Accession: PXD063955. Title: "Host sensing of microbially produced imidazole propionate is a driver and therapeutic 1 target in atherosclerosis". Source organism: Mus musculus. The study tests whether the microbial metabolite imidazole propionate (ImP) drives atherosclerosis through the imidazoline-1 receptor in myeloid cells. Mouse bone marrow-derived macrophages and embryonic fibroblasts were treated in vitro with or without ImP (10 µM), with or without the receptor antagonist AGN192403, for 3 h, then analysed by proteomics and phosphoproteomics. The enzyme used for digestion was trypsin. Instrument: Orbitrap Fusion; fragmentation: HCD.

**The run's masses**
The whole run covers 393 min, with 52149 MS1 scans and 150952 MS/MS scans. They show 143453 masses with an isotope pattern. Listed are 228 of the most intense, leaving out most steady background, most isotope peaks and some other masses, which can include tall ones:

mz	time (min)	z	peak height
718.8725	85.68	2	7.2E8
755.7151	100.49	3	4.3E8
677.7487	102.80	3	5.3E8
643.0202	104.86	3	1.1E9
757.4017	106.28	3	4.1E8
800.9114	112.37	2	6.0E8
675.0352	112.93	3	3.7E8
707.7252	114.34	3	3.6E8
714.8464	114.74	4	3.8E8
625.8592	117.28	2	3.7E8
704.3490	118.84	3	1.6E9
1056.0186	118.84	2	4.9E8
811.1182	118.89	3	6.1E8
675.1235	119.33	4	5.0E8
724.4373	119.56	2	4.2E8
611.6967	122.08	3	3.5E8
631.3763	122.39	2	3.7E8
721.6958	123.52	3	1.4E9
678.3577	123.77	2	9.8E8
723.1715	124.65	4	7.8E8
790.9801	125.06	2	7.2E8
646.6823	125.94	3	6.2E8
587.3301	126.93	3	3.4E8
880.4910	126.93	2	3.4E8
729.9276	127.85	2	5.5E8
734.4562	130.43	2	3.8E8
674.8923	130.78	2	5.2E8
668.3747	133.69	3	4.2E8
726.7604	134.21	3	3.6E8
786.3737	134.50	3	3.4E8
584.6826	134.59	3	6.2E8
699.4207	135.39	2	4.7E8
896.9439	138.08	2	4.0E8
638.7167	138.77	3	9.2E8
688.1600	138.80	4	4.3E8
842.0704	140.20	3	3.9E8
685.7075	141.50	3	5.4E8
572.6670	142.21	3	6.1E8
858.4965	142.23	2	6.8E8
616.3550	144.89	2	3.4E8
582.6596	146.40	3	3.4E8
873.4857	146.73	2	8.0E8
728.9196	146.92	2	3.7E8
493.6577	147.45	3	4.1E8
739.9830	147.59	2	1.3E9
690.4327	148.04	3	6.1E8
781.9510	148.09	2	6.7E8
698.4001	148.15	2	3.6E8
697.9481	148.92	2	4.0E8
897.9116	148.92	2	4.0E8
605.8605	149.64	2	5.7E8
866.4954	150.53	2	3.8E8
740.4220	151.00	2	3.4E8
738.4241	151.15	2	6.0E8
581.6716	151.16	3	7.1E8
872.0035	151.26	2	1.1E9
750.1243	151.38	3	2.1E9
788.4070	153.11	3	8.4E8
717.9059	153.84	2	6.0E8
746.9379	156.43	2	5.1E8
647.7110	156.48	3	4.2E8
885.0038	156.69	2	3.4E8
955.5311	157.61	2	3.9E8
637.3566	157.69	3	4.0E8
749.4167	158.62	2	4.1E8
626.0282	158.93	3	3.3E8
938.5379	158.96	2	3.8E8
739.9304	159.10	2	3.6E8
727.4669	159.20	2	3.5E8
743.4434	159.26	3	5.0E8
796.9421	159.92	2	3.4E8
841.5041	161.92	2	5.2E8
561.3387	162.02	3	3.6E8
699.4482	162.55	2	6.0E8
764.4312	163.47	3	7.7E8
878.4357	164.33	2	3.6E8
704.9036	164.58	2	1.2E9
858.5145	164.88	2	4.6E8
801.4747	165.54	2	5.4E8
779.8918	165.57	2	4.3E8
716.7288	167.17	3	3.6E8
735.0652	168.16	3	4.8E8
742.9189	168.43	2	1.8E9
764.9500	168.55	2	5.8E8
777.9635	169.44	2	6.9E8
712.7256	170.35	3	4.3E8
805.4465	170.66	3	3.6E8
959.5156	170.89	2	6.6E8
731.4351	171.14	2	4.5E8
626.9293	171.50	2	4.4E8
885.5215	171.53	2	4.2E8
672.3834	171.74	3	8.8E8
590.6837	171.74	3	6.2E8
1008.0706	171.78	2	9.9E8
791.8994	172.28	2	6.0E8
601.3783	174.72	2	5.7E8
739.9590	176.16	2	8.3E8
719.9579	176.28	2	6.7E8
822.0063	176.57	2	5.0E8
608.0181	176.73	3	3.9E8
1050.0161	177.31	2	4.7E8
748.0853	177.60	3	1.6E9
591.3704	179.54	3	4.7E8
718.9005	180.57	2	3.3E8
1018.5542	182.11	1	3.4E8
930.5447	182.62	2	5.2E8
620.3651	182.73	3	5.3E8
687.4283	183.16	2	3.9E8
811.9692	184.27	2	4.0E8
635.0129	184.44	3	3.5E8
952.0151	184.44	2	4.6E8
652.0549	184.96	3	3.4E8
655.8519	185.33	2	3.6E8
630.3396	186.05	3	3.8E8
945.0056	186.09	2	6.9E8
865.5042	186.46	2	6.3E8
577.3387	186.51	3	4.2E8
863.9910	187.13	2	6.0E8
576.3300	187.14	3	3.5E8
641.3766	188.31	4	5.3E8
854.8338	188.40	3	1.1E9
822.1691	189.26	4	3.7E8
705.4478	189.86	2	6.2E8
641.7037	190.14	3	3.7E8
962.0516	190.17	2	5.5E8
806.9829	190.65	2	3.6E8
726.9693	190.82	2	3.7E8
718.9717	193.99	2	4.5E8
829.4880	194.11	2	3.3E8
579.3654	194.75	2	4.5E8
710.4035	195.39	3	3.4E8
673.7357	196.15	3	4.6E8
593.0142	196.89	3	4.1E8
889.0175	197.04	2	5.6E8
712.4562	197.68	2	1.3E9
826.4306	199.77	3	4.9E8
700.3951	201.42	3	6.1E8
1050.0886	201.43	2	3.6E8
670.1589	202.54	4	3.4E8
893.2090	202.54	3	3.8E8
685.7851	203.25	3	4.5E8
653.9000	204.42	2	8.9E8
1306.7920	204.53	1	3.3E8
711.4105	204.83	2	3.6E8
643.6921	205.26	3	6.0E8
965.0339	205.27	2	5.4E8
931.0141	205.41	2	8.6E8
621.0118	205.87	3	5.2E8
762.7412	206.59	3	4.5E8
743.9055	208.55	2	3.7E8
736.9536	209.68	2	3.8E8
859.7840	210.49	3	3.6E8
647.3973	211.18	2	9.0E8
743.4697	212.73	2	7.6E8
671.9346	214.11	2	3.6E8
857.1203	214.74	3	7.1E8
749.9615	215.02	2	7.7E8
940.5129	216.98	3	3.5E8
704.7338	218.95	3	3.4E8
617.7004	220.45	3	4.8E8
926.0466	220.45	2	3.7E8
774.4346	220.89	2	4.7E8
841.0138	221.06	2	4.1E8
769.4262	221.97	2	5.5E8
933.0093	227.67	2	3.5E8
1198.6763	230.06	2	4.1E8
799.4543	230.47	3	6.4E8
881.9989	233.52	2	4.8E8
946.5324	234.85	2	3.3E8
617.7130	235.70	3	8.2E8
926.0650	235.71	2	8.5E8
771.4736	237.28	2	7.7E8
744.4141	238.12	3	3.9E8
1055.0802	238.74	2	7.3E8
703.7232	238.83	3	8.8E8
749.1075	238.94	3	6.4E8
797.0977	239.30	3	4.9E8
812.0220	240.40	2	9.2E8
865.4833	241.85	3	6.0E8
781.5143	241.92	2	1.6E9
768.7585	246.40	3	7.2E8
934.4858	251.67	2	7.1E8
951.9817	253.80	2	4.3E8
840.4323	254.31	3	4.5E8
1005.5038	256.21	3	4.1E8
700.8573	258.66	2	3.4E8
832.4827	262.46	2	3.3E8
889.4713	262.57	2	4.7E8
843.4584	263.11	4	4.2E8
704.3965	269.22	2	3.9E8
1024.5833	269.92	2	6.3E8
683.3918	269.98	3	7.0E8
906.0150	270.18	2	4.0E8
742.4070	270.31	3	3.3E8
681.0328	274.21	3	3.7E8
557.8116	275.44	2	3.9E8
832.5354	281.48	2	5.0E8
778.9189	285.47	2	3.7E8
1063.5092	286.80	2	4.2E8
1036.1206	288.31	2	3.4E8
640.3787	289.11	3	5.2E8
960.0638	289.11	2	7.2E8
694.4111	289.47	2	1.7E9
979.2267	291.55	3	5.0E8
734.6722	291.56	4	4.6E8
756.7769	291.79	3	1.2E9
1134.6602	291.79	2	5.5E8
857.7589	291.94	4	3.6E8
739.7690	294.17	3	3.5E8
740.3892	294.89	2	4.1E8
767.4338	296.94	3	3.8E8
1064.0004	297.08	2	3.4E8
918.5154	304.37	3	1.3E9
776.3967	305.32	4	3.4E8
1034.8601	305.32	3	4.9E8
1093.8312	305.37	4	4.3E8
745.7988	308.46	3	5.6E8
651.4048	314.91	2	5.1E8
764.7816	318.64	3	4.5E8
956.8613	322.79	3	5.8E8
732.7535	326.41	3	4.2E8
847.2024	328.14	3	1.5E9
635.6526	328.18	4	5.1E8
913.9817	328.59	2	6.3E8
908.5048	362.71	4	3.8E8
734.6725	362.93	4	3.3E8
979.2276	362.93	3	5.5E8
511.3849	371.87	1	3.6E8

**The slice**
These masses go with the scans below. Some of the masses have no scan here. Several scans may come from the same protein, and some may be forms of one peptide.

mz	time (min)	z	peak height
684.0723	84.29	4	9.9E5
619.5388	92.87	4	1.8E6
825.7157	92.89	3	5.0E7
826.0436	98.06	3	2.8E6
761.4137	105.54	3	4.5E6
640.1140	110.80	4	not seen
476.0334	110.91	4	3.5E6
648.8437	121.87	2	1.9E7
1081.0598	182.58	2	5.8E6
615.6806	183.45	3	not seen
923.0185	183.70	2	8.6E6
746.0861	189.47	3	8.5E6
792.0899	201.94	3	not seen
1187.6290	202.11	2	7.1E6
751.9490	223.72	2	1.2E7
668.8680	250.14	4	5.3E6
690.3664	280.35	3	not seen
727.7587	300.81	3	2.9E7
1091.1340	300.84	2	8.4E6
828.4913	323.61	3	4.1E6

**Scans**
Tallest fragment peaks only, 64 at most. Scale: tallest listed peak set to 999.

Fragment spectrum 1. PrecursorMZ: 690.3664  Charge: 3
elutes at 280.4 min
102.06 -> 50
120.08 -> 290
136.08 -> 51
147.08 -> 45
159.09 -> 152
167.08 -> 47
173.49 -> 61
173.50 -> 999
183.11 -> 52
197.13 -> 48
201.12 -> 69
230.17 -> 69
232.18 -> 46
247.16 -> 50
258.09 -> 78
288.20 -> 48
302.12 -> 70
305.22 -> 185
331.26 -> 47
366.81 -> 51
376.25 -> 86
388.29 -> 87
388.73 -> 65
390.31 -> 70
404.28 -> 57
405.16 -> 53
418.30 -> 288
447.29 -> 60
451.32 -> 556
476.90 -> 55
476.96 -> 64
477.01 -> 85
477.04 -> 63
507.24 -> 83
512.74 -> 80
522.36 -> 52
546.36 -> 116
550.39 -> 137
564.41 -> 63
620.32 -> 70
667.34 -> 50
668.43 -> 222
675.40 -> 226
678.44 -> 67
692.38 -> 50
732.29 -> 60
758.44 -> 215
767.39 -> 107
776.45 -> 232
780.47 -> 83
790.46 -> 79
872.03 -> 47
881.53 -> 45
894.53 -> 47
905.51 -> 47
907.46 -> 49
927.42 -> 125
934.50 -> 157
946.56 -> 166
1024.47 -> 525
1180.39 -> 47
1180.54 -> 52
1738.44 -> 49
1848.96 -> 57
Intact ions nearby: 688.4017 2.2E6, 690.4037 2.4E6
What each peak is: 102.06 is Imm-E, 120.08 is Imm-F, 305.22 is cleaved tag, 376.25 is b1, 405.16 is PC(cam)F internal, 447.29 is b2, 507.24 is y5, 512.74 is y9++, 546.36 is b3, 620.32 is y6, 675.40 is b4, 758.44 is b5-H2O, 767.39 is y7, 776.45 is b5, 927.42 is y8, 946.56 is b7, 1024.47 is y9
Matches:
1) (tmtpro)-AAVETLGVPC(cam)FLGGMSR (99%)
From: 2-hydroxyacyl-CoA lyase 2 (Ilvbl, Q8BU33)

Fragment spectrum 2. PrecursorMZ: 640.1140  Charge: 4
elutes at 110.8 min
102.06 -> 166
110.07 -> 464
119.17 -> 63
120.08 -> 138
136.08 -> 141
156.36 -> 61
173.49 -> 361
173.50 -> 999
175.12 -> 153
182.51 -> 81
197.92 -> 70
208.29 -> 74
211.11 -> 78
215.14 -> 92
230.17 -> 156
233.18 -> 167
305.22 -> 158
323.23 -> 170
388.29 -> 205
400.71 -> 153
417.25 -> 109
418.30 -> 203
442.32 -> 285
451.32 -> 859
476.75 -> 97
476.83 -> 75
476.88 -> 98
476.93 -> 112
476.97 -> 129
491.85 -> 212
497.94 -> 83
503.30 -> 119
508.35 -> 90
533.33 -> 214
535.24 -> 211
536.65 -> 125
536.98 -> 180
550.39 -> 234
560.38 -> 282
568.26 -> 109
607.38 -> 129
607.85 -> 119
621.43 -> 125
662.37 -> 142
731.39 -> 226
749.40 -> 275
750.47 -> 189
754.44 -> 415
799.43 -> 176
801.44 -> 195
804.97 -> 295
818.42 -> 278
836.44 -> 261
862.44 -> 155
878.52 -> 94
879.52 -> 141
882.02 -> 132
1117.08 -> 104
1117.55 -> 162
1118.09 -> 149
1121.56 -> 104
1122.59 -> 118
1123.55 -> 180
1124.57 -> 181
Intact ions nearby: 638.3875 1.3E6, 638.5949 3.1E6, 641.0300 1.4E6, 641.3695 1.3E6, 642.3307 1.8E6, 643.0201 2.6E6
What each peak is: 102.06 is Imm-E, 110.07 is Imm-H, 305.22 is cleaved tag, 418.30 is b1, 442.32 is y2++, 451.32 is y1, 491.85 is y3++, 503.30 is y8+++, 533.33 is b2, 536.98 is y9+++, 560.38 is y4++, 662.37 is b3, 731.39 is b4-H2O, 749.40 is b4, 754.44 is y8++, 804.97 is y9++, 818.42 is b5-H2O, 836.44 is b5
Matches:
1) (tmtpro)-IDESSLTGESDHVK(tmtpro)K(tmtpro) (99%)
From: Plasma membrane calcium-transporting ATPase 4 (Atp2b4, Q6Q477) (or a close relative)

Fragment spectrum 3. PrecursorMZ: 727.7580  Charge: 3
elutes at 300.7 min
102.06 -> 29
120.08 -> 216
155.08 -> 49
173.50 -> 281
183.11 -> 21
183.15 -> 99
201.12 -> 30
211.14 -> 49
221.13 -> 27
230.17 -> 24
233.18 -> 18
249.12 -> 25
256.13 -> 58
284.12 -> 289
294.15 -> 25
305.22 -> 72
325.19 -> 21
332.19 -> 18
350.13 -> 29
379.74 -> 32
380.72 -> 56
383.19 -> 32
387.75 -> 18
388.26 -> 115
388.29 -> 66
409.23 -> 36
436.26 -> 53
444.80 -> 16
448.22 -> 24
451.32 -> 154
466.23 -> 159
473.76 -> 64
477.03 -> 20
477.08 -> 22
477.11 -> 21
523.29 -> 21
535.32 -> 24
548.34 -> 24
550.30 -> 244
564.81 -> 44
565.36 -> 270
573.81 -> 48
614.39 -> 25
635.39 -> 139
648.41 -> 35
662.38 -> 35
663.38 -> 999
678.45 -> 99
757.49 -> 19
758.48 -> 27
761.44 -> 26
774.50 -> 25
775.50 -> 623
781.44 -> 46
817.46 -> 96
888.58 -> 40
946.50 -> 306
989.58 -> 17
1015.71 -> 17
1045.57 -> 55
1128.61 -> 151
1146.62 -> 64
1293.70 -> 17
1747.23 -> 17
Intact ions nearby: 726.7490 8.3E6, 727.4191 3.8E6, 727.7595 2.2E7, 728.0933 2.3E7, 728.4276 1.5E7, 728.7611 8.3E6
What each peak is: 102.06 is Imm-E, 120.08 is Imm-F, 155.08 is PG internal, 183.11 is VT-H2O internal, 183.15 is LP-CO internal, 201.12 is VT internal, 211.14 is LP internal, 221.13 is TF-CO internal, 249.12 is TF internal, 284.12 is PGE internal, 305.22 is cleaved tag, 325.19 is NLP internal, 379.74 is y4-NH3++, 383.19 is PGEV internal, 388.26 is y4++, 436.26 is b1, 444.80 is y5++, 451.32 is y1, 548.34 is y2-NH3, 550.30 is b2, 565.36 is y2, 635.39 is a3, 663.38 is b3, 678.45 is y3, 757.49 is y4-H2O, 758.48 is y4-NH3, 775.50 is y4, 817.46 is b5, 888.58 is y5, 946.50 is b6, 1045.57 is b7, 1128.61 is b8-H2O, 1146.62 is b8
Matches:
1) (tmtpro)-MNLPGEVTFLPLNK(tmtpro) (99%)
From: Structural maintenance of chromosomes protein 3 (Smc3, Q9CW03)

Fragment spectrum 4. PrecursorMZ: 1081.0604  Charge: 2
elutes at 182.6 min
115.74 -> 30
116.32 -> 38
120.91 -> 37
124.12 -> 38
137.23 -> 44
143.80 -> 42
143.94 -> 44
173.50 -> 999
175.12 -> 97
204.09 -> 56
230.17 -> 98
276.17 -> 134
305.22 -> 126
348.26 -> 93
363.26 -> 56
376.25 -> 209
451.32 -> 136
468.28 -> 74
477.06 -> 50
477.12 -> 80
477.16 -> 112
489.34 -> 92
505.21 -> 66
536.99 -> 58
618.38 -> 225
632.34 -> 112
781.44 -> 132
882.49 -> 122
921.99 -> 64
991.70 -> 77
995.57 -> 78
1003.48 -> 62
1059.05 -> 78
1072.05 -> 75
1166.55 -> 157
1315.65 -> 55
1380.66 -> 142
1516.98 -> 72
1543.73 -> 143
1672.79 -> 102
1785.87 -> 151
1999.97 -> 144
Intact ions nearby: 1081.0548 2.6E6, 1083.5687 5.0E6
What each peak is: 175.12 is y1, 276.17 is y2, 305.22 is cleaved tag, 348.26 is a1, 376.25 is b1, 489.34 is b2, 618.38 is b3, 632.34 is y5, 781.44 is b4, 882.49 is b5, 995.57 is b6, 1003.48 is y8, 1072.05 is precursor-H2O++, 1166.55 is y9, 1543.73 is y12, 1672.79 is y13, 1785.87 is y14
Matches:
1) (tmtpro)-ALEYTIYNQELNETR (99%)
From: Structural maintenance of chromosomes protein 3 (Smc3, Q9CW03)

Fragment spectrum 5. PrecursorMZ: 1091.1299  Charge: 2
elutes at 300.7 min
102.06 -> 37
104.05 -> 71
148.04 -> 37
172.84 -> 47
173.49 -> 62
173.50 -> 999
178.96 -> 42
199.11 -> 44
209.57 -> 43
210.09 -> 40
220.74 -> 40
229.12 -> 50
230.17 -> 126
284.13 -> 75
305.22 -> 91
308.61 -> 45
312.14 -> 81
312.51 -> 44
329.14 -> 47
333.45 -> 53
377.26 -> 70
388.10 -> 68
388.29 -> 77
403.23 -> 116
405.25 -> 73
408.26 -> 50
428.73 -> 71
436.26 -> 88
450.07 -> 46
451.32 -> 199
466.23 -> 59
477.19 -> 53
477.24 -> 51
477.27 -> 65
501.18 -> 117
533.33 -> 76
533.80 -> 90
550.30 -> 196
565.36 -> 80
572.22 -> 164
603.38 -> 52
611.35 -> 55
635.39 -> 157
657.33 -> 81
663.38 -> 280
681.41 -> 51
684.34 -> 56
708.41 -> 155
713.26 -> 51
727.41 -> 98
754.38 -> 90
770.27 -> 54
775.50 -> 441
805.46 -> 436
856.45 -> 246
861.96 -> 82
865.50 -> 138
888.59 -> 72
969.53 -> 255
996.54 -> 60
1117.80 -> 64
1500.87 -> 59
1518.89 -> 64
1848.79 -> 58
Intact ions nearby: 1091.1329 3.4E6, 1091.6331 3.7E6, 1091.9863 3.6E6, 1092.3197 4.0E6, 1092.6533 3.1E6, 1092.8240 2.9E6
Same neutral mass as scan 3, in a different charge state and at about the same time. The peaks in common include scan 3's b1, b2, b3, y1, y2, y4 and y5.
What each peak is: 102.06 is Imm-E, 104.05 is Imm-M, 284.13 is PGE internal, 305.22 is cleaved tag, 408.26 is a1, 436.26 is b1, 451.32 is y1, 477.24 is EVTF internal, 550.30 is b2, 565.36 is y2, 635.39 is a3, 663.38 is b3, 775.50 is y4, 888.59 is y5, 1500.87 is y11-H2O, 1518.89 is y11
Matches:
1) (tmtpro)-MNLPGEVTFLPLNK(tmtpro) (99%)
From: Structural maintenance of chromosomes protein 3 (Smc3, Q9CW03)

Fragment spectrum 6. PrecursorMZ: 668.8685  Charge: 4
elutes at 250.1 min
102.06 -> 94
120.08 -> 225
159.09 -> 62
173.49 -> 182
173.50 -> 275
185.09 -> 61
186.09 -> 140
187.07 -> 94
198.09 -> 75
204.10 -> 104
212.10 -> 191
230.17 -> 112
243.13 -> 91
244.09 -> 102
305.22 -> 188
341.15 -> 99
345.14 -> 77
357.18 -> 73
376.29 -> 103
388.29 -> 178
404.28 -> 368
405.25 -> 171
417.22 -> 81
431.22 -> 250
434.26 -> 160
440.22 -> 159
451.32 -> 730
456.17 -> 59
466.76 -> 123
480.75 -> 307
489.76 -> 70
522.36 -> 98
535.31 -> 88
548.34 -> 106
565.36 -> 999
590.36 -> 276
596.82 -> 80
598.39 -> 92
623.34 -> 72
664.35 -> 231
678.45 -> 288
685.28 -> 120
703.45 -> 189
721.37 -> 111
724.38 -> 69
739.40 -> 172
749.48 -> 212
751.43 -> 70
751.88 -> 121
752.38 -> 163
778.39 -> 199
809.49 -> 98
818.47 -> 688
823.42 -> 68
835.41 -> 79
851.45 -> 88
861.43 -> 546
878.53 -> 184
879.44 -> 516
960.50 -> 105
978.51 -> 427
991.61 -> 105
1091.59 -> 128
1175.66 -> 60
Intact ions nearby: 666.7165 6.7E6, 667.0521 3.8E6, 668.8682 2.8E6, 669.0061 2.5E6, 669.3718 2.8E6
What each peak is: 102.06 is Imm-E, 187.07 is EG internal, 243.13 is EL internal, 244.09 is EGG internal, 305.22 is cleaved tag, 345.14 is TEGG internal, 431.22 is TSEL internal, 434.26 is b1, 451.32 is y1, 535.31 is b2, 548.34 is y2-NH3, 565.36 is y2, 664.35 is b3, 678.45 is y3, 721.37 is b4, 749.48 is y4, 778.39 is b5, 851.45 is a6, 861.43 is b6-H2O, 878.53 is y5, 879.44 is b6, 960.50 is b7-H2O, 978.51 is b7, 991.61 is y6, 1091.59 is b8
Matches:
1) (tmtpro)-ETEGGTVLTATTSELEAINK(tmtpro) (99%)
From: Structural maintenance of chromosomes protein 3 (Smc3, Q9CW03)

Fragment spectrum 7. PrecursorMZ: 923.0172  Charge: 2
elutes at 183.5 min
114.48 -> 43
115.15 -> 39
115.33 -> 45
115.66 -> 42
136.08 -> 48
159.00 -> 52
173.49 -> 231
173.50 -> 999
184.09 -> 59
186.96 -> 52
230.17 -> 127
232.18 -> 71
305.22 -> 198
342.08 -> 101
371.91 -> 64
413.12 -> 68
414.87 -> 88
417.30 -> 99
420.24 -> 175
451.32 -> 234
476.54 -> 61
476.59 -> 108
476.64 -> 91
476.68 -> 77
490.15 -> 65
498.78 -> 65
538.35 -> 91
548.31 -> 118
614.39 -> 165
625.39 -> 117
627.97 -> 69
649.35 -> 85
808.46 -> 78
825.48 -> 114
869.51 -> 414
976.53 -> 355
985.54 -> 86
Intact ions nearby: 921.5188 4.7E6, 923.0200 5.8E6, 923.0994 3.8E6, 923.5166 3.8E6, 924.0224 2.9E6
What each peak is: 305.22 is cleaved tag, 420.24 is b1, 451.32 is y1, 538.35 is y2, 548.31 is b2, 625.39 is y3, 649.35 is b3, 869.51 is y5, 976.53 is b6
Matches:
1) (tmtpro)-DQTIVDPFSSK(tmtpro) (99%)
From: Structural maintenance of chromosomes protein 3 (Smc3, Q9CW03)

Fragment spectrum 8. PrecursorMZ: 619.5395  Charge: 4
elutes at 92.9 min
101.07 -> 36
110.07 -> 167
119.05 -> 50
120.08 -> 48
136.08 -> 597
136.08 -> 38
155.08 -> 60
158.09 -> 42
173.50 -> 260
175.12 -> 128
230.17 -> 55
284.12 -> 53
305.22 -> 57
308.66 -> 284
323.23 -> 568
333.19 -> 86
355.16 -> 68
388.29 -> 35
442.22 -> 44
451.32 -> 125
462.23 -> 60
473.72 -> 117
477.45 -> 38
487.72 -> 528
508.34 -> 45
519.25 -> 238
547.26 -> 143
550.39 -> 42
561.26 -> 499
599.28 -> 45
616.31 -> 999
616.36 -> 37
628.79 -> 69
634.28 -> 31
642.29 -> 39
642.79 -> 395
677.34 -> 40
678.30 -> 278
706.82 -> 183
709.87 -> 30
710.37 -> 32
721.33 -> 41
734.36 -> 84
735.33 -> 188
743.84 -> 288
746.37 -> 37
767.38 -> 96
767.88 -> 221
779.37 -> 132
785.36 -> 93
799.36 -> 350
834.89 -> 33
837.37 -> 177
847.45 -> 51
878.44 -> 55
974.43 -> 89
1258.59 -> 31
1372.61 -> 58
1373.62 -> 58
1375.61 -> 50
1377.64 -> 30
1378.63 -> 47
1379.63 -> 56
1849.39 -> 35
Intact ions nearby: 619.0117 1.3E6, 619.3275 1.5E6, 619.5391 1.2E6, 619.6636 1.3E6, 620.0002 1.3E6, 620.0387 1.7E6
What each peak is: 101.07 is Imm-Q, 110.07 is Imm-H, 120.08 is Imm-F, 136.08 is Imm-Y, 155.08 is PG internal, 158.09 is y1-NH3, 175.12 is y1, 284.12 is PGE internal, 305.22 is cleaved tag, 308.66 is y6++, 333.19 is y3, 355.16 is PGEA internal, 462.23 is y4, 487.72 is b5++, 519.25 is y5, 561.26 is b6++, 599.28 is y6-NH3, 616.31 is y6, 634.28 is b7-NH3++, 642.79 is b7++, 677.34 is b3, 678.30 is b8++, 706.82 is b9++, 735.33 is b10++, 779.37 is y7, 799.36 is b11++, 837.37 is b4, 878.44 is y8, 974.43 is b5
Matches:
1) (tmtpro)-ENEC(cam)HFYAGGQVYPGEASR (99%)
From: Peroxiredoxin-4 (Prdx4, O08807)

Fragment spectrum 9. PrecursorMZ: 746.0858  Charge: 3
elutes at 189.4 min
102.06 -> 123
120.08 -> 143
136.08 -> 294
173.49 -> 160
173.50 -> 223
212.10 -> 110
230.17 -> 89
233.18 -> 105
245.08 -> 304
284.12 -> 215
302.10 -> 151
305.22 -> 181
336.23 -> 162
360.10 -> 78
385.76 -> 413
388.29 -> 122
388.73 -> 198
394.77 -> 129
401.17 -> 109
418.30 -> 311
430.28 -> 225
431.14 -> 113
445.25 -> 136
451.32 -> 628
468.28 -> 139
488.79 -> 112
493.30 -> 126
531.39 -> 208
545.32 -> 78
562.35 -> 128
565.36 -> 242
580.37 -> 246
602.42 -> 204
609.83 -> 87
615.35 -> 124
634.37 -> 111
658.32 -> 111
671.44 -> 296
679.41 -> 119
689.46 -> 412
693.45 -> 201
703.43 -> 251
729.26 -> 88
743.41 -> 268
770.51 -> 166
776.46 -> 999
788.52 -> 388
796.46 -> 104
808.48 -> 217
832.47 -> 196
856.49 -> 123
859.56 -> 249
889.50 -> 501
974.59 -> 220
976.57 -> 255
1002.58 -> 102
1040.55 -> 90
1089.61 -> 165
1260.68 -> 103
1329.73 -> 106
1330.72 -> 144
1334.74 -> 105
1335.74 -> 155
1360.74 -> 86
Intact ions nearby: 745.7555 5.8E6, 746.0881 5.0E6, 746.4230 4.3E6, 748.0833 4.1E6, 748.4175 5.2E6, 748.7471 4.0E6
What each peak is: 102.06 is Imm-E, 284.12 is PAD internal, 305.22 is cleaved tag, 451.32 is y1, 488.79 is y6++, 493.30 is b2, 562.35 is a3, 580.37 is y2, 693.45 is y3, 703.43 is b4, 808.48 is y4, 832.47 is b5, 889.50 is b6, 976.57 is y6, 1002.58 is b7, 1089.61 is b8, 1260.68 is b10, 1329.73 is y10-H2O, 1330.72 is y10-NH3
Matches:
1) (tmtpro)-TSPIEGLSGNPADLEK(tmtpro) (99%)
From: Plasma membrane calcium-transporting ATPase 4 (Atp2b4, Q6Q477)
Probably co-isolated: (tmtpro)-LIASVADDEAAVPNNK(tmtpro), 3+, precursor 745.75. Ions: 531.39 is b2, 565.36 is y2, 602.42 is b3, 679.41 is y3, 689.46 is b4, 776.46 is y4, 788.52 is b5, 859.56 is b6, 974.59 is b7, 1360.74 is b11

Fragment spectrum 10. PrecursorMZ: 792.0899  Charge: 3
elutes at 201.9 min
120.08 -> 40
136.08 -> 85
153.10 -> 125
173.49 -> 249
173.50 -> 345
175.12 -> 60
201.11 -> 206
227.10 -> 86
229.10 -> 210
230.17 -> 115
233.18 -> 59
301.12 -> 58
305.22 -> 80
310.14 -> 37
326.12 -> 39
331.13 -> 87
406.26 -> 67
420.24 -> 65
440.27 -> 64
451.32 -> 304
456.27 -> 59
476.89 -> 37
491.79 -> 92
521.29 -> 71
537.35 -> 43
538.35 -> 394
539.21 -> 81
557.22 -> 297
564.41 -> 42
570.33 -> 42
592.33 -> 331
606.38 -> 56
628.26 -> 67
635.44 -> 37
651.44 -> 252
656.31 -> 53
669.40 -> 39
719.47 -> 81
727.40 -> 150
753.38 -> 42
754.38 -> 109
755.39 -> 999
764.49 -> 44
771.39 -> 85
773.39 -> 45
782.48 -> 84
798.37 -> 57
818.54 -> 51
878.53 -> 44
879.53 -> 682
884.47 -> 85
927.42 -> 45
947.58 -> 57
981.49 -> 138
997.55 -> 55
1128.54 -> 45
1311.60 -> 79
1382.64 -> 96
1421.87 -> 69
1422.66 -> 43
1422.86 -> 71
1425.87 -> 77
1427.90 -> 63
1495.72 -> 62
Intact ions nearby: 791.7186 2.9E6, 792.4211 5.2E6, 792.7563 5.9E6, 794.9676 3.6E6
What each peak is: 136.08 is Imm-Y, 201.11 is PM-CO internal, 227.10 is PE internal, 229.10 is PM internal, 301.12 is NDA internal, 305.22 is cleaved tag, 331.13 is TND internal, 420.24 is b1, 440.27 is y5++, 451.32 is y1, 521.29 is b2, 538.35 is y2, 557.22 is PETND internal, 592.33 is b3, 628.26 is PETNDA internal, 651.44 is y3, 727.40 is a4, 755.39 is b4, 782.48 is y4, 879.53 is y5, 981.49 is b6, 1311.60 is b9, 1382.64 is b10, 1495.72 is b11
Matches:
1) (tmtpro)-DTAYPETNDAIPMISK(tmtpro) (99%)
From: Structural maintenance of chromosomes protein 3 (Smc3, Q9CW03)
Probably co-isolated: (tmtpro)-TVTLVEAIK(tmtpro), 2+, precursor 791.51. Ions: 564.41 is y2, 606.38 is b3, 635.44 is y3, 719.47 is b4, 764.49 is y4, 818.54 is b5, 947.58 is b6

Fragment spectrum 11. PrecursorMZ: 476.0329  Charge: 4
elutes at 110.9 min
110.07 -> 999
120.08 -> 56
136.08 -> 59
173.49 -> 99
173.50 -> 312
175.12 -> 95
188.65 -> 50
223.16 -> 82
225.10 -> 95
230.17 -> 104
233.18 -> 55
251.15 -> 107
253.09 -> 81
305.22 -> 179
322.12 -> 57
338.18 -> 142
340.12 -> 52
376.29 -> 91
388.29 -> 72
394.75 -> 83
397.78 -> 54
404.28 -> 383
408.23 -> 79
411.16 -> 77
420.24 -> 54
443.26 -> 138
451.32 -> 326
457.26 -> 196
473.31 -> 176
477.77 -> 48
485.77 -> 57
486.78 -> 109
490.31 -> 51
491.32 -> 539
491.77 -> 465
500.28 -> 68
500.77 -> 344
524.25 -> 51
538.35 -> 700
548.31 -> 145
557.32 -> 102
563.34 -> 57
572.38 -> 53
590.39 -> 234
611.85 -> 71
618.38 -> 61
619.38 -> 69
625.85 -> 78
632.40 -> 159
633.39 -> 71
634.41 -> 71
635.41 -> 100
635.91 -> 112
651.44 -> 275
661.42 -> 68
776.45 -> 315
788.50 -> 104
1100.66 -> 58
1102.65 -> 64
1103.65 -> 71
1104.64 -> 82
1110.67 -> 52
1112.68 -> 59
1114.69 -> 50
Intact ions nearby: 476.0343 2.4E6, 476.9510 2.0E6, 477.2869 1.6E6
What each peak is: 110.07 is Imm-H, 223.16 is LH-CO internal, 225.10 is HS internal, 251.15 is LH internal, 253.09 is DH internal, 305.22 is cleaved tag, 322.12 is DHS-H2O internal, 338.18 is HSL internal, 340.12 is DHS internal, 376.29 is a1, 394.75 is y4++, 404.28 is b1, 411.16 is ADHS internal, 451.32 is y1, 457.26 is b6++, 473.31 is b2-H2O, 491.32 is b2, 491.77 is b7-H2O++, 500.77 is b7++, 538.35 is y2, 548.31 is b8-H2O++, 557.32 is b8++, 563.34 is y7++, 572.38 is b3-H2O, 590.39 is b3, 611.85 is y8-H2O++, 625.85 is b9++, 634.41 is y3-NH3, 651.44 is y3, 661.42 is b4, 776.45 is b5, 788.50 is y4
Matches:
1) (tmtpro)-VSVADHSLHLSK(tmtpro) (99%)
From: Peroxiredoxin-4 (Prdx4, O08807)

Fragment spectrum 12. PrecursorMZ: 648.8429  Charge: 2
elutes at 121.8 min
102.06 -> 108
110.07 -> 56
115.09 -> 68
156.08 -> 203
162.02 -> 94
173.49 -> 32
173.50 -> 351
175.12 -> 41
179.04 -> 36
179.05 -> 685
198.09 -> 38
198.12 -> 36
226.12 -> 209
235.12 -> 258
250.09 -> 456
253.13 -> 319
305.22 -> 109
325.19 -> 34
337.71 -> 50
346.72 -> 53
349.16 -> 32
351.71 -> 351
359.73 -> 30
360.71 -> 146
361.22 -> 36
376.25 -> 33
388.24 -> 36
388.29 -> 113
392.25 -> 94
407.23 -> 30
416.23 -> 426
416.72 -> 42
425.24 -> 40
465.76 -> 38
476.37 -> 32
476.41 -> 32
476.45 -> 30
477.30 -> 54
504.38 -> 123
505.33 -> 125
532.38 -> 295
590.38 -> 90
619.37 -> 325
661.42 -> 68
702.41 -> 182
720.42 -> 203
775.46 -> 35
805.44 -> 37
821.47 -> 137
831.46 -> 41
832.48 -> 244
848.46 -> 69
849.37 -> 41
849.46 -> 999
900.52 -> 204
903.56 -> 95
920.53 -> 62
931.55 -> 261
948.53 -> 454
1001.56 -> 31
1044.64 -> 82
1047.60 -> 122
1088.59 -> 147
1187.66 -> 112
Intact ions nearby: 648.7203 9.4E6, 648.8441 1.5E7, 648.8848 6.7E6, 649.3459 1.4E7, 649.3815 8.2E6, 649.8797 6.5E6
What each peak is: 102.06 is Imm-E, 179.05 is y1, 250.09 is y2, 305.22 is cleaved tag, 349.16 is y3, 392.25 is b1, 505.33 is b2, 619.37 is b3, 702.41 is b4-H2O, 720.42 is b4, 821.47 is a5, 831.46 is b5-H2O, 849.46 is b5, 920.53 is a6, 948.53 is b6, 1047.60 is b7
Matches:
1) (tmtpro)-SINTEVVAC(cam) (99%)
From: Peroxiredoxin-4 (Prdx4, O08807)

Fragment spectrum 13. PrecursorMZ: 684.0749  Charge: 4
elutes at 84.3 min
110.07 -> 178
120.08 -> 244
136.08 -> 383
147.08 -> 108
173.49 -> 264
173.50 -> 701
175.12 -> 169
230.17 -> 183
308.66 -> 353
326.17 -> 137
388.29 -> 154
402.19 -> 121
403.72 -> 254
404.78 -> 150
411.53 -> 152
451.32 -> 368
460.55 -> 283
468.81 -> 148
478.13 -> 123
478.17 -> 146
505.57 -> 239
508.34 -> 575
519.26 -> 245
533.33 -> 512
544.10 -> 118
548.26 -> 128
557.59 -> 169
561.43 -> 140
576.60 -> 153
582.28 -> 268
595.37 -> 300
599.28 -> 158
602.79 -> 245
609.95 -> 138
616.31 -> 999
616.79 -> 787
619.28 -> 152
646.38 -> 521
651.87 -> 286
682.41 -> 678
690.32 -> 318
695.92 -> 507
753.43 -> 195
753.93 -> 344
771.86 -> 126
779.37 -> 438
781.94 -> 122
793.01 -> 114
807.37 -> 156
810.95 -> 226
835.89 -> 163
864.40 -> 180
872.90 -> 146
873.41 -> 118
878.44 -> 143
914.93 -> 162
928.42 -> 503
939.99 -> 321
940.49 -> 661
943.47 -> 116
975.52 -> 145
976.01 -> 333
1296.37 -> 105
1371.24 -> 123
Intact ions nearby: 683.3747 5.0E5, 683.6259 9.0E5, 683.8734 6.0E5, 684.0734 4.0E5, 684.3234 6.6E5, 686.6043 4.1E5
Relative to scan 8, this peptide measures about 258.14 Da heavier. Recurring here: scan 8's y1, y5, y6, y6++, y7 and y8. Moved by the same mass, divided by the ion's charge: that scan's b5++ to 616.79 (b7++ here), b6++ to 690.32 (b8++ here), b7++ to 771.86 (b9++ here), b8++ to 807.37 (b10++ here), b9++ to 835.89 (b11++ here).
What each peak is: 110.07 is Imm-H, 120.08 is Imm-F, 136.08 is Imm-Y, 175.12 is y1, 308.66 is y6++, 403.72 is b4++, 411.53 is b7+++, 460.55 is b8+++, 519.26 is y5, 548.26 is b6++, 557.59 is b11+++, 576.60 is b12+++, 599.28 is y6-NH3, 616.31 is y6, 616.79 is b7++, 619.28 is b13+++, 690.32 is b8++, 771.86 is b9++, 779.37 is y7, 807.37 is b10++, 835.89 is b11++, 864.40 is b12++, 878.44 is y8, 928.42 is b13++
Matches:
1) (tmtpro)-TREN(deam)EC(cam)HFYAGGQVYPGEASR (95%)
From: Peroxiredoxin-4 (Prdx4, O08807)

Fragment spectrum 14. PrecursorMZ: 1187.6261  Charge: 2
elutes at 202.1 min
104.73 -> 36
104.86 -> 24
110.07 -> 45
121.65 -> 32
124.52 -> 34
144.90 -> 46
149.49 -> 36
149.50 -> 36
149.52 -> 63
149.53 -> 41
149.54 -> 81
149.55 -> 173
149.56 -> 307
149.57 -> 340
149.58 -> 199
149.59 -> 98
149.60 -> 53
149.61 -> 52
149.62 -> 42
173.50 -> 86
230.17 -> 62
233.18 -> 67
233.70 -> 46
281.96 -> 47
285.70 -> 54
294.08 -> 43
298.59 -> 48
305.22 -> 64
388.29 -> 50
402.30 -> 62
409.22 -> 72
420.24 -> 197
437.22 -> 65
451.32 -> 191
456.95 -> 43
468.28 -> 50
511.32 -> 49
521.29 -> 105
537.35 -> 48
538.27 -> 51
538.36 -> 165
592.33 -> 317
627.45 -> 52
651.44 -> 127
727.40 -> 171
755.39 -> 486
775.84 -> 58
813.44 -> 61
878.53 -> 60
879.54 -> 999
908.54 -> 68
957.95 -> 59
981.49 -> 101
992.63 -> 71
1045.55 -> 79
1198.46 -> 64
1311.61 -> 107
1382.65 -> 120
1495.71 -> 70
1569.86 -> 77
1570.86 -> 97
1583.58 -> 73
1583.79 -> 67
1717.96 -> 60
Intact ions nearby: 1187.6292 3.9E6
Same neutral mass as scan 10, at another charge and at about the same time. Shared peaks include that scan's b4, b6, b9, b10, y1, y2, y3 and y5.
What each peak is: 305.22 is cleaved tag, 420.24 is b1, 451.32 is y1, 521.29 is b2, 538.36 is y2, 592.33 is b3, 651.44 is y3, 727.40 is a4, 755.39 is b4, 879.54 is y5, 981.49 is b6, 992.63 is y6, 1311.61 is b9, 1382.65 is b10
Matches:
1) (tmtpro)-DTAYPETNDAIPMISK(tmtpro) (99%)
From: Structural maintenance of chromosomes protein 3 (Smc3, Q9CW03)

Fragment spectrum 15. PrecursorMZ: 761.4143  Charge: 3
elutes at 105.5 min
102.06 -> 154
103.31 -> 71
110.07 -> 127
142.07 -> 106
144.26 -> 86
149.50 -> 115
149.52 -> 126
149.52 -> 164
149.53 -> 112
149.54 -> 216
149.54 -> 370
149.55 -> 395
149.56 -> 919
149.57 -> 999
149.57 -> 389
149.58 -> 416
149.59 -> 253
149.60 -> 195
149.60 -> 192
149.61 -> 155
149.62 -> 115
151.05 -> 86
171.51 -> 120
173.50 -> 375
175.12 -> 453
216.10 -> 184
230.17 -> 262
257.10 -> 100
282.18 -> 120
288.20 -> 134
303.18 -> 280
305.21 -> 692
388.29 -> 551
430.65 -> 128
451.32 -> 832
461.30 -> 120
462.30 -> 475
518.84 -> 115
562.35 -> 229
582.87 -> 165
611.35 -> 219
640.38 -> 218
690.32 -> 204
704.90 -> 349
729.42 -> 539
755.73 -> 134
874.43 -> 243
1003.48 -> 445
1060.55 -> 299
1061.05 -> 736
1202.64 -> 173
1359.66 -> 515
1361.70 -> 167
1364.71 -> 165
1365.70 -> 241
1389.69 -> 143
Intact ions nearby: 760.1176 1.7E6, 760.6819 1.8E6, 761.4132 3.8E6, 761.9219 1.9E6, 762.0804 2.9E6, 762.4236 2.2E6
What each peak is: 102.06 is Imm-E, 175.12 is y1, 303.18 is y2, 305.21 is cleaved tag, 462.30 is b3++, 518.84 is b4++, 582.87 is b5++, 640.38 is b6++, 690.32 is y6, 704.90 is b7++, 755.73 is precursor-NH3+++, 874.43 is y8, 1003.48 is y9, 1359.66 is y12
Matches:
1) (tmtpro)-AK(tmtpro)DLQDELAGNSEQR (99%)
From: Structural maintenance of chromosomes protein 3 (Smc3, Q9CW03)

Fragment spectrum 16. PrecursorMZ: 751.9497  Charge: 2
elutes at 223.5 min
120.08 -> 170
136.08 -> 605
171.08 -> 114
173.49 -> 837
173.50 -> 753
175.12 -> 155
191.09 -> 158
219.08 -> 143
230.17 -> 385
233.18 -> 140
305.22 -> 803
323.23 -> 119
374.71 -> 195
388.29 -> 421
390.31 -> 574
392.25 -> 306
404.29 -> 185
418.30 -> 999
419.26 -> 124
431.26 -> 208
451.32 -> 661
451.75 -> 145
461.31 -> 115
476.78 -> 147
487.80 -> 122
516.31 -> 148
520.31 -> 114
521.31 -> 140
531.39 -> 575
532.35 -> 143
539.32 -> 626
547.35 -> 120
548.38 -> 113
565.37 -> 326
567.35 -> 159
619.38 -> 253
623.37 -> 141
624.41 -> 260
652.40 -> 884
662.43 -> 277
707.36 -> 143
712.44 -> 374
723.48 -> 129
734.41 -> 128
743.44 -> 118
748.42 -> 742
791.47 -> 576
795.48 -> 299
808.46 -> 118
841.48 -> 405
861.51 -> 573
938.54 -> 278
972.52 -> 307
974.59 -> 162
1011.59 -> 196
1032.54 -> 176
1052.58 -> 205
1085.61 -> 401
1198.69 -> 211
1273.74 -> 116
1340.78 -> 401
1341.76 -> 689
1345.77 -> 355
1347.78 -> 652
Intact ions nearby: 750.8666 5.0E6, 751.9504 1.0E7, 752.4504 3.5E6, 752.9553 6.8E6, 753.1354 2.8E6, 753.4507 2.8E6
What each peak is: 120.08 is Imm-F, 305.22 is cleaved tag, 390.31 is a1, 418.30 is b1, 451.32 is y1, 531.39 is b2, 565.37 is y2, 662.43 is b3, 712.44 is y3, 743.44 is precursor-NH3++, 791.47 is b4, 841.48 is y4, 938.54 is b5, 972.52 is y5, 1052.58 is b6, 1085.61 is y6
Matches:
1) (tmtpro)-ILMEFNK(tmtpro) (99%)
From: Structural maintenance of chromosomes protein 3 (Smc3, Q9CW03)

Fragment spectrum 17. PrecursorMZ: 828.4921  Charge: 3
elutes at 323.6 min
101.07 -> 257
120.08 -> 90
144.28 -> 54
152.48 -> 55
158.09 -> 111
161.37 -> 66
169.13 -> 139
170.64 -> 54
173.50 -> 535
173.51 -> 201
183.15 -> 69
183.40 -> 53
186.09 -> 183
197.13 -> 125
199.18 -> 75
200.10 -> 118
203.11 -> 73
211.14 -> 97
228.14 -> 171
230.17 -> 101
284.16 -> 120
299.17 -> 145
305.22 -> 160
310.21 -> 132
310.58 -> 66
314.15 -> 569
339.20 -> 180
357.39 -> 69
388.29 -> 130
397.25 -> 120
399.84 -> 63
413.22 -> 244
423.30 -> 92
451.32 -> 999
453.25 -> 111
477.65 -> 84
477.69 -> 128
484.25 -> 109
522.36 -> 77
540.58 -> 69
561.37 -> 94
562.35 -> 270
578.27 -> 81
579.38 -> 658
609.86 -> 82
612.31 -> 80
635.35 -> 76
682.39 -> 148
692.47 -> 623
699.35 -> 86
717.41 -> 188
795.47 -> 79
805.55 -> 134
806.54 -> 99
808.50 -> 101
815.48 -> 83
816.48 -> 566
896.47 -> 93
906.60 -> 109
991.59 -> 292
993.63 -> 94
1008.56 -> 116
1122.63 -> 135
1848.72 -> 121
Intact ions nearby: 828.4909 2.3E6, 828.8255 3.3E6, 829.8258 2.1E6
What each peak is: 101.07 is Imm-Q, 158.09 is a2, 169.13 is PV-CO internal, 186.09 is b2, 197.13 is PV internal, 200.10 is AQ internal, 228.14 is QV internal, 284.16 is SPV internal, 299.17 is AQV internal, 305.22 is cleaved tag, 310.21 is PVL internal, 314.15 is b3, 397.25 is SPVL internal, 413.22 is b4, 423.30 is PVLL internal, 451.32 is y1, 484.25 is b5, 561.37 is y2-H2O, 562.35 is y2-NH3, 579.38 is y2, 612.31 is b6, 692.47 is y3, 699.35 is b7, 805.55 is y4, 906.60 is y5, 993.63 is y6, 1008.56 is b10
Matches:
1) NAQVAQSPVLLLGGAASTLLQK(tmtpro) (99%)
From: 2-hydroxyacyl-CoA lyase 2 (Ilvbl, Q8BU33)

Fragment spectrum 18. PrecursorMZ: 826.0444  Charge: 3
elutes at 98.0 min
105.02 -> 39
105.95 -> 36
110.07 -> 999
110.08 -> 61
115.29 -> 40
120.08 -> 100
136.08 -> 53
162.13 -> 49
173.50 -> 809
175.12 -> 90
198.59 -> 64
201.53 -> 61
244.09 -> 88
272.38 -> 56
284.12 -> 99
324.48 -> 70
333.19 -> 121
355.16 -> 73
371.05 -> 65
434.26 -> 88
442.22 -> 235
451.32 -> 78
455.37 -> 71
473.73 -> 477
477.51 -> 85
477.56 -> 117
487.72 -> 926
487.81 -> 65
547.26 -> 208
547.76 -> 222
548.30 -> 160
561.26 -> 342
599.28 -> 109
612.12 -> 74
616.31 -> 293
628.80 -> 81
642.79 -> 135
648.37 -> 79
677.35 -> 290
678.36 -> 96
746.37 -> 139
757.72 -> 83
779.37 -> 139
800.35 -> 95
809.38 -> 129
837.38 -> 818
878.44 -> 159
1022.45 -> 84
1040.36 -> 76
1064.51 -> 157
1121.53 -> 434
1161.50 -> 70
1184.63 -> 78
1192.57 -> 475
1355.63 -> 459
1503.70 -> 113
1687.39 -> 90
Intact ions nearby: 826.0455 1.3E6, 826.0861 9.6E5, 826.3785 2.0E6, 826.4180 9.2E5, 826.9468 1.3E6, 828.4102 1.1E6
Compared with scan 8, the neutral mass is about 0.98 Da heavier. Shared peaks include scan 8's b5++, b6++, b7++, y1, y3, y6, y7 and y8.
What each peak is: 110.07 is Imm-H, 120.08 is Imm-F, 136.08 is Imm-Y, 175.12 is y1, 244.09 is NE internal, 284.12 is PGE internal, 333.19 is y3, 355.16 is PGEA internal, 434.26 is b1, 487.72 is b5++, 548.30 is b2, 561.26 is b6++, 599.28 is y6-NH3, 616.31 is y6, 642.79 is b7++, 677.35 is b3, 779.37 is y7, 809.38 is a4, 837.38 is b4, 878.44 is y8, 1064.51 is y10, 1121.53 is y11, 1192.57 is y12, 1355.63 is y13
Matches:
1) (tmtpro)-ENEC(cam)HFYAGGQ(deam)VYPGEASR (98%)
From: Peroxiredoxin-4 (Prdx4, O08807)

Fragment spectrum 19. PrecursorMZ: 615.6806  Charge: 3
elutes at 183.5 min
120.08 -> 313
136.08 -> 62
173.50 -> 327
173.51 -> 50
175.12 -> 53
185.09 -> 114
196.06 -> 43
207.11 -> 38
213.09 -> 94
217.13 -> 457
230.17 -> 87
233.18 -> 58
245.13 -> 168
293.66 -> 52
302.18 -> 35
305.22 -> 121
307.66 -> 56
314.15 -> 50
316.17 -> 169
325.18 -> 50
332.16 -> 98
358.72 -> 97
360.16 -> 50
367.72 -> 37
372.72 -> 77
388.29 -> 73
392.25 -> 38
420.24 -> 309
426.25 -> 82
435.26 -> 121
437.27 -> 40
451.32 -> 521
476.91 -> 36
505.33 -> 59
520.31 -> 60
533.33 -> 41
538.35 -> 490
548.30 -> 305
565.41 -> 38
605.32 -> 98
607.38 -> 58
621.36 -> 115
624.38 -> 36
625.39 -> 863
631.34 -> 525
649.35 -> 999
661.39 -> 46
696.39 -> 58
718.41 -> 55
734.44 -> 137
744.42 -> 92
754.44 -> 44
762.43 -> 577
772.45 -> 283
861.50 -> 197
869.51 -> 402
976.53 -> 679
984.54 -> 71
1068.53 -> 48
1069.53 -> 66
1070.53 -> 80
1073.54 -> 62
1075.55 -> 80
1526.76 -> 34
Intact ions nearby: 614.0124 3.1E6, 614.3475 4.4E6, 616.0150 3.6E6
The same neutral mass as scan 7, in a different charge state and at about the same time. Recurring here: scan 7's b1, b2, b3, b6, y1, y2, y3 and y5.
What each peak is: 120.08 is Imm-F, 185.09 is DP-CO internal, 213.09 is DP internal, 217.13 is PF-CO internal, 245.13 is PF internal, 305.22 is cleaved tag, 314.15 is PFS-H2O internal, 332.16 is PFS internal, 360.16 is DPF internal, 392.25 is a1, 420.24 is b1, 426.25 is y5-H2O++, 435.26 is y5++, 451.32 is y1, 520.31 is a2, 538.35 is y2, 548.30 is b2, 607.38 is y3-H2O, 621.36 is a3, 625.39 is y3, 631.34 is b3-H2O, 649.35 is b3, 734.44 is a4, 744.42 is b4-H2O, 754.44 is y4-H2O, 762.43 is b4, 772.45 is y4, 861.50 is b5, 869.51 is y5, 976.53 is b6, 984.54 is y6
Matches:
1) (tmtpro)-DQTIVDPFSSK(tmtpro) (99%)
From: Structural maintenance of chromosomes protein 3 (Smc3, Q9CW03)

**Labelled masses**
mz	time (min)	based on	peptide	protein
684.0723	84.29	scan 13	(tmtpro)-TREN(deam)EC(cam)HFYAGGQVYPGEASR	Prdx4
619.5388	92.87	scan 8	(tmtpro)-ENEC(cam)HFYAGGQVYPGEASR	Prdx4
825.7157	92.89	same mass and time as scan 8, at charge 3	(tmtpro)-ENEC(cam)HFYAGGQVYPGEASR	Prdx4
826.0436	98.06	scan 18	(tmtpro)-ENEC(cam)HFYAGGQ(deam)VYPGEASR	Prdx4
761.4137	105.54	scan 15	(tmtpro)-AK(tmtpro)DLQDELAGNSEQR	Smc3
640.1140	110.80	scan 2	(tmtpro)-IDESSLTGESDHVK(tmtpro)K(tmtpro)	Atp2b4 (or a close relative)
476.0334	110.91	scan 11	(tmtpro)-VSVADHSLHLSK(tmtpro)	Prdx4
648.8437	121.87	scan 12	(tmtpro)-SINTEVVAC(cam)	Prdx4
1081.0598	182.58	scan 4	(tmtpro)-ALEYTIYNQELNETR	Smc3
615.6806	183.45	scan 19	(tmtpro)-DQTIVDPFSSK(tmtpro)	Smc3
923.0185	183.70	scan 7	(tmtpro)-DQTIVDPFSSK(tmtpro)	Smc3
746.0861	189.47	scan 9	(tmtpro)-TSPIEGLSGNPADLEK(tmtpro)	Atp2b4
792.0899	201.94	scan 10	(tmtpro)-DTAYPETNDAIPMISK(tmtpro)	Smc3
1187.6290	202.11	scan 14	(tmtpro)-DTAYPETNDAIPMISK(tmtpro)	Smc3
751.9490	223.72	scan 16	(tmtpro)-ILMEFNK(tmtpro)	Smc3
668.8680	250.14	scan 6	(tmtpro)-ETEGGTVLTATTSELEAINK(tmtpro)	Smc3
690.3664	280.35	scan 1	(tmtpro)-AAVETLGVPC(cam)FLGGMSR	Ilvbl
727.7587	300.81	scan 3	(tmtpro)-MNLPGEVTFLPLNK(tmtpro)	Smc3
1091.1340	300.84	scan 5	(tmtpro)-MNLPGEVTFLPLNK(tmtpro)	Smc3
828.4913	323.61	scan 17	NAQVAQSPVLLLGGAASTLLQK(tmtpro)	Ilvbl

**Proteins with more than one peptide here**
- Scans 1 and 17: 2 peptides of 2-hydroxyacyl-CoA lyase 2 (Ilvbl, Q8BU33). These scans cover residues 135-156 and 306-322 of its 632 residues.
- Scans 2 and 9: 2 peptides of Plasma membrane calcium-transporting ATPase 4 (Atp2b4, Q6Q477). These scans cover residues 60-75 and 234-248 of its 1205 residues. 1 of the peptides could also come from a close relative.
- Scans 3, 4, 5, 6, 7, 10, 14, 15, 16 and 19: 7 peptides of Structural maintenance of chromosomes protein 3 (Smc3, Q9CW03). These scans cover residues 16-26, 222-236, 309-323, 572-592, 597-612 and 852-871 of its 1217 residues.
- Scans 8, 11, 12, 13 and 18: 4 peptides of Peroxiredoxin-4 (Prdx4, O08807). These scans cover residues 49-81 and 143-151 of its 274 residues.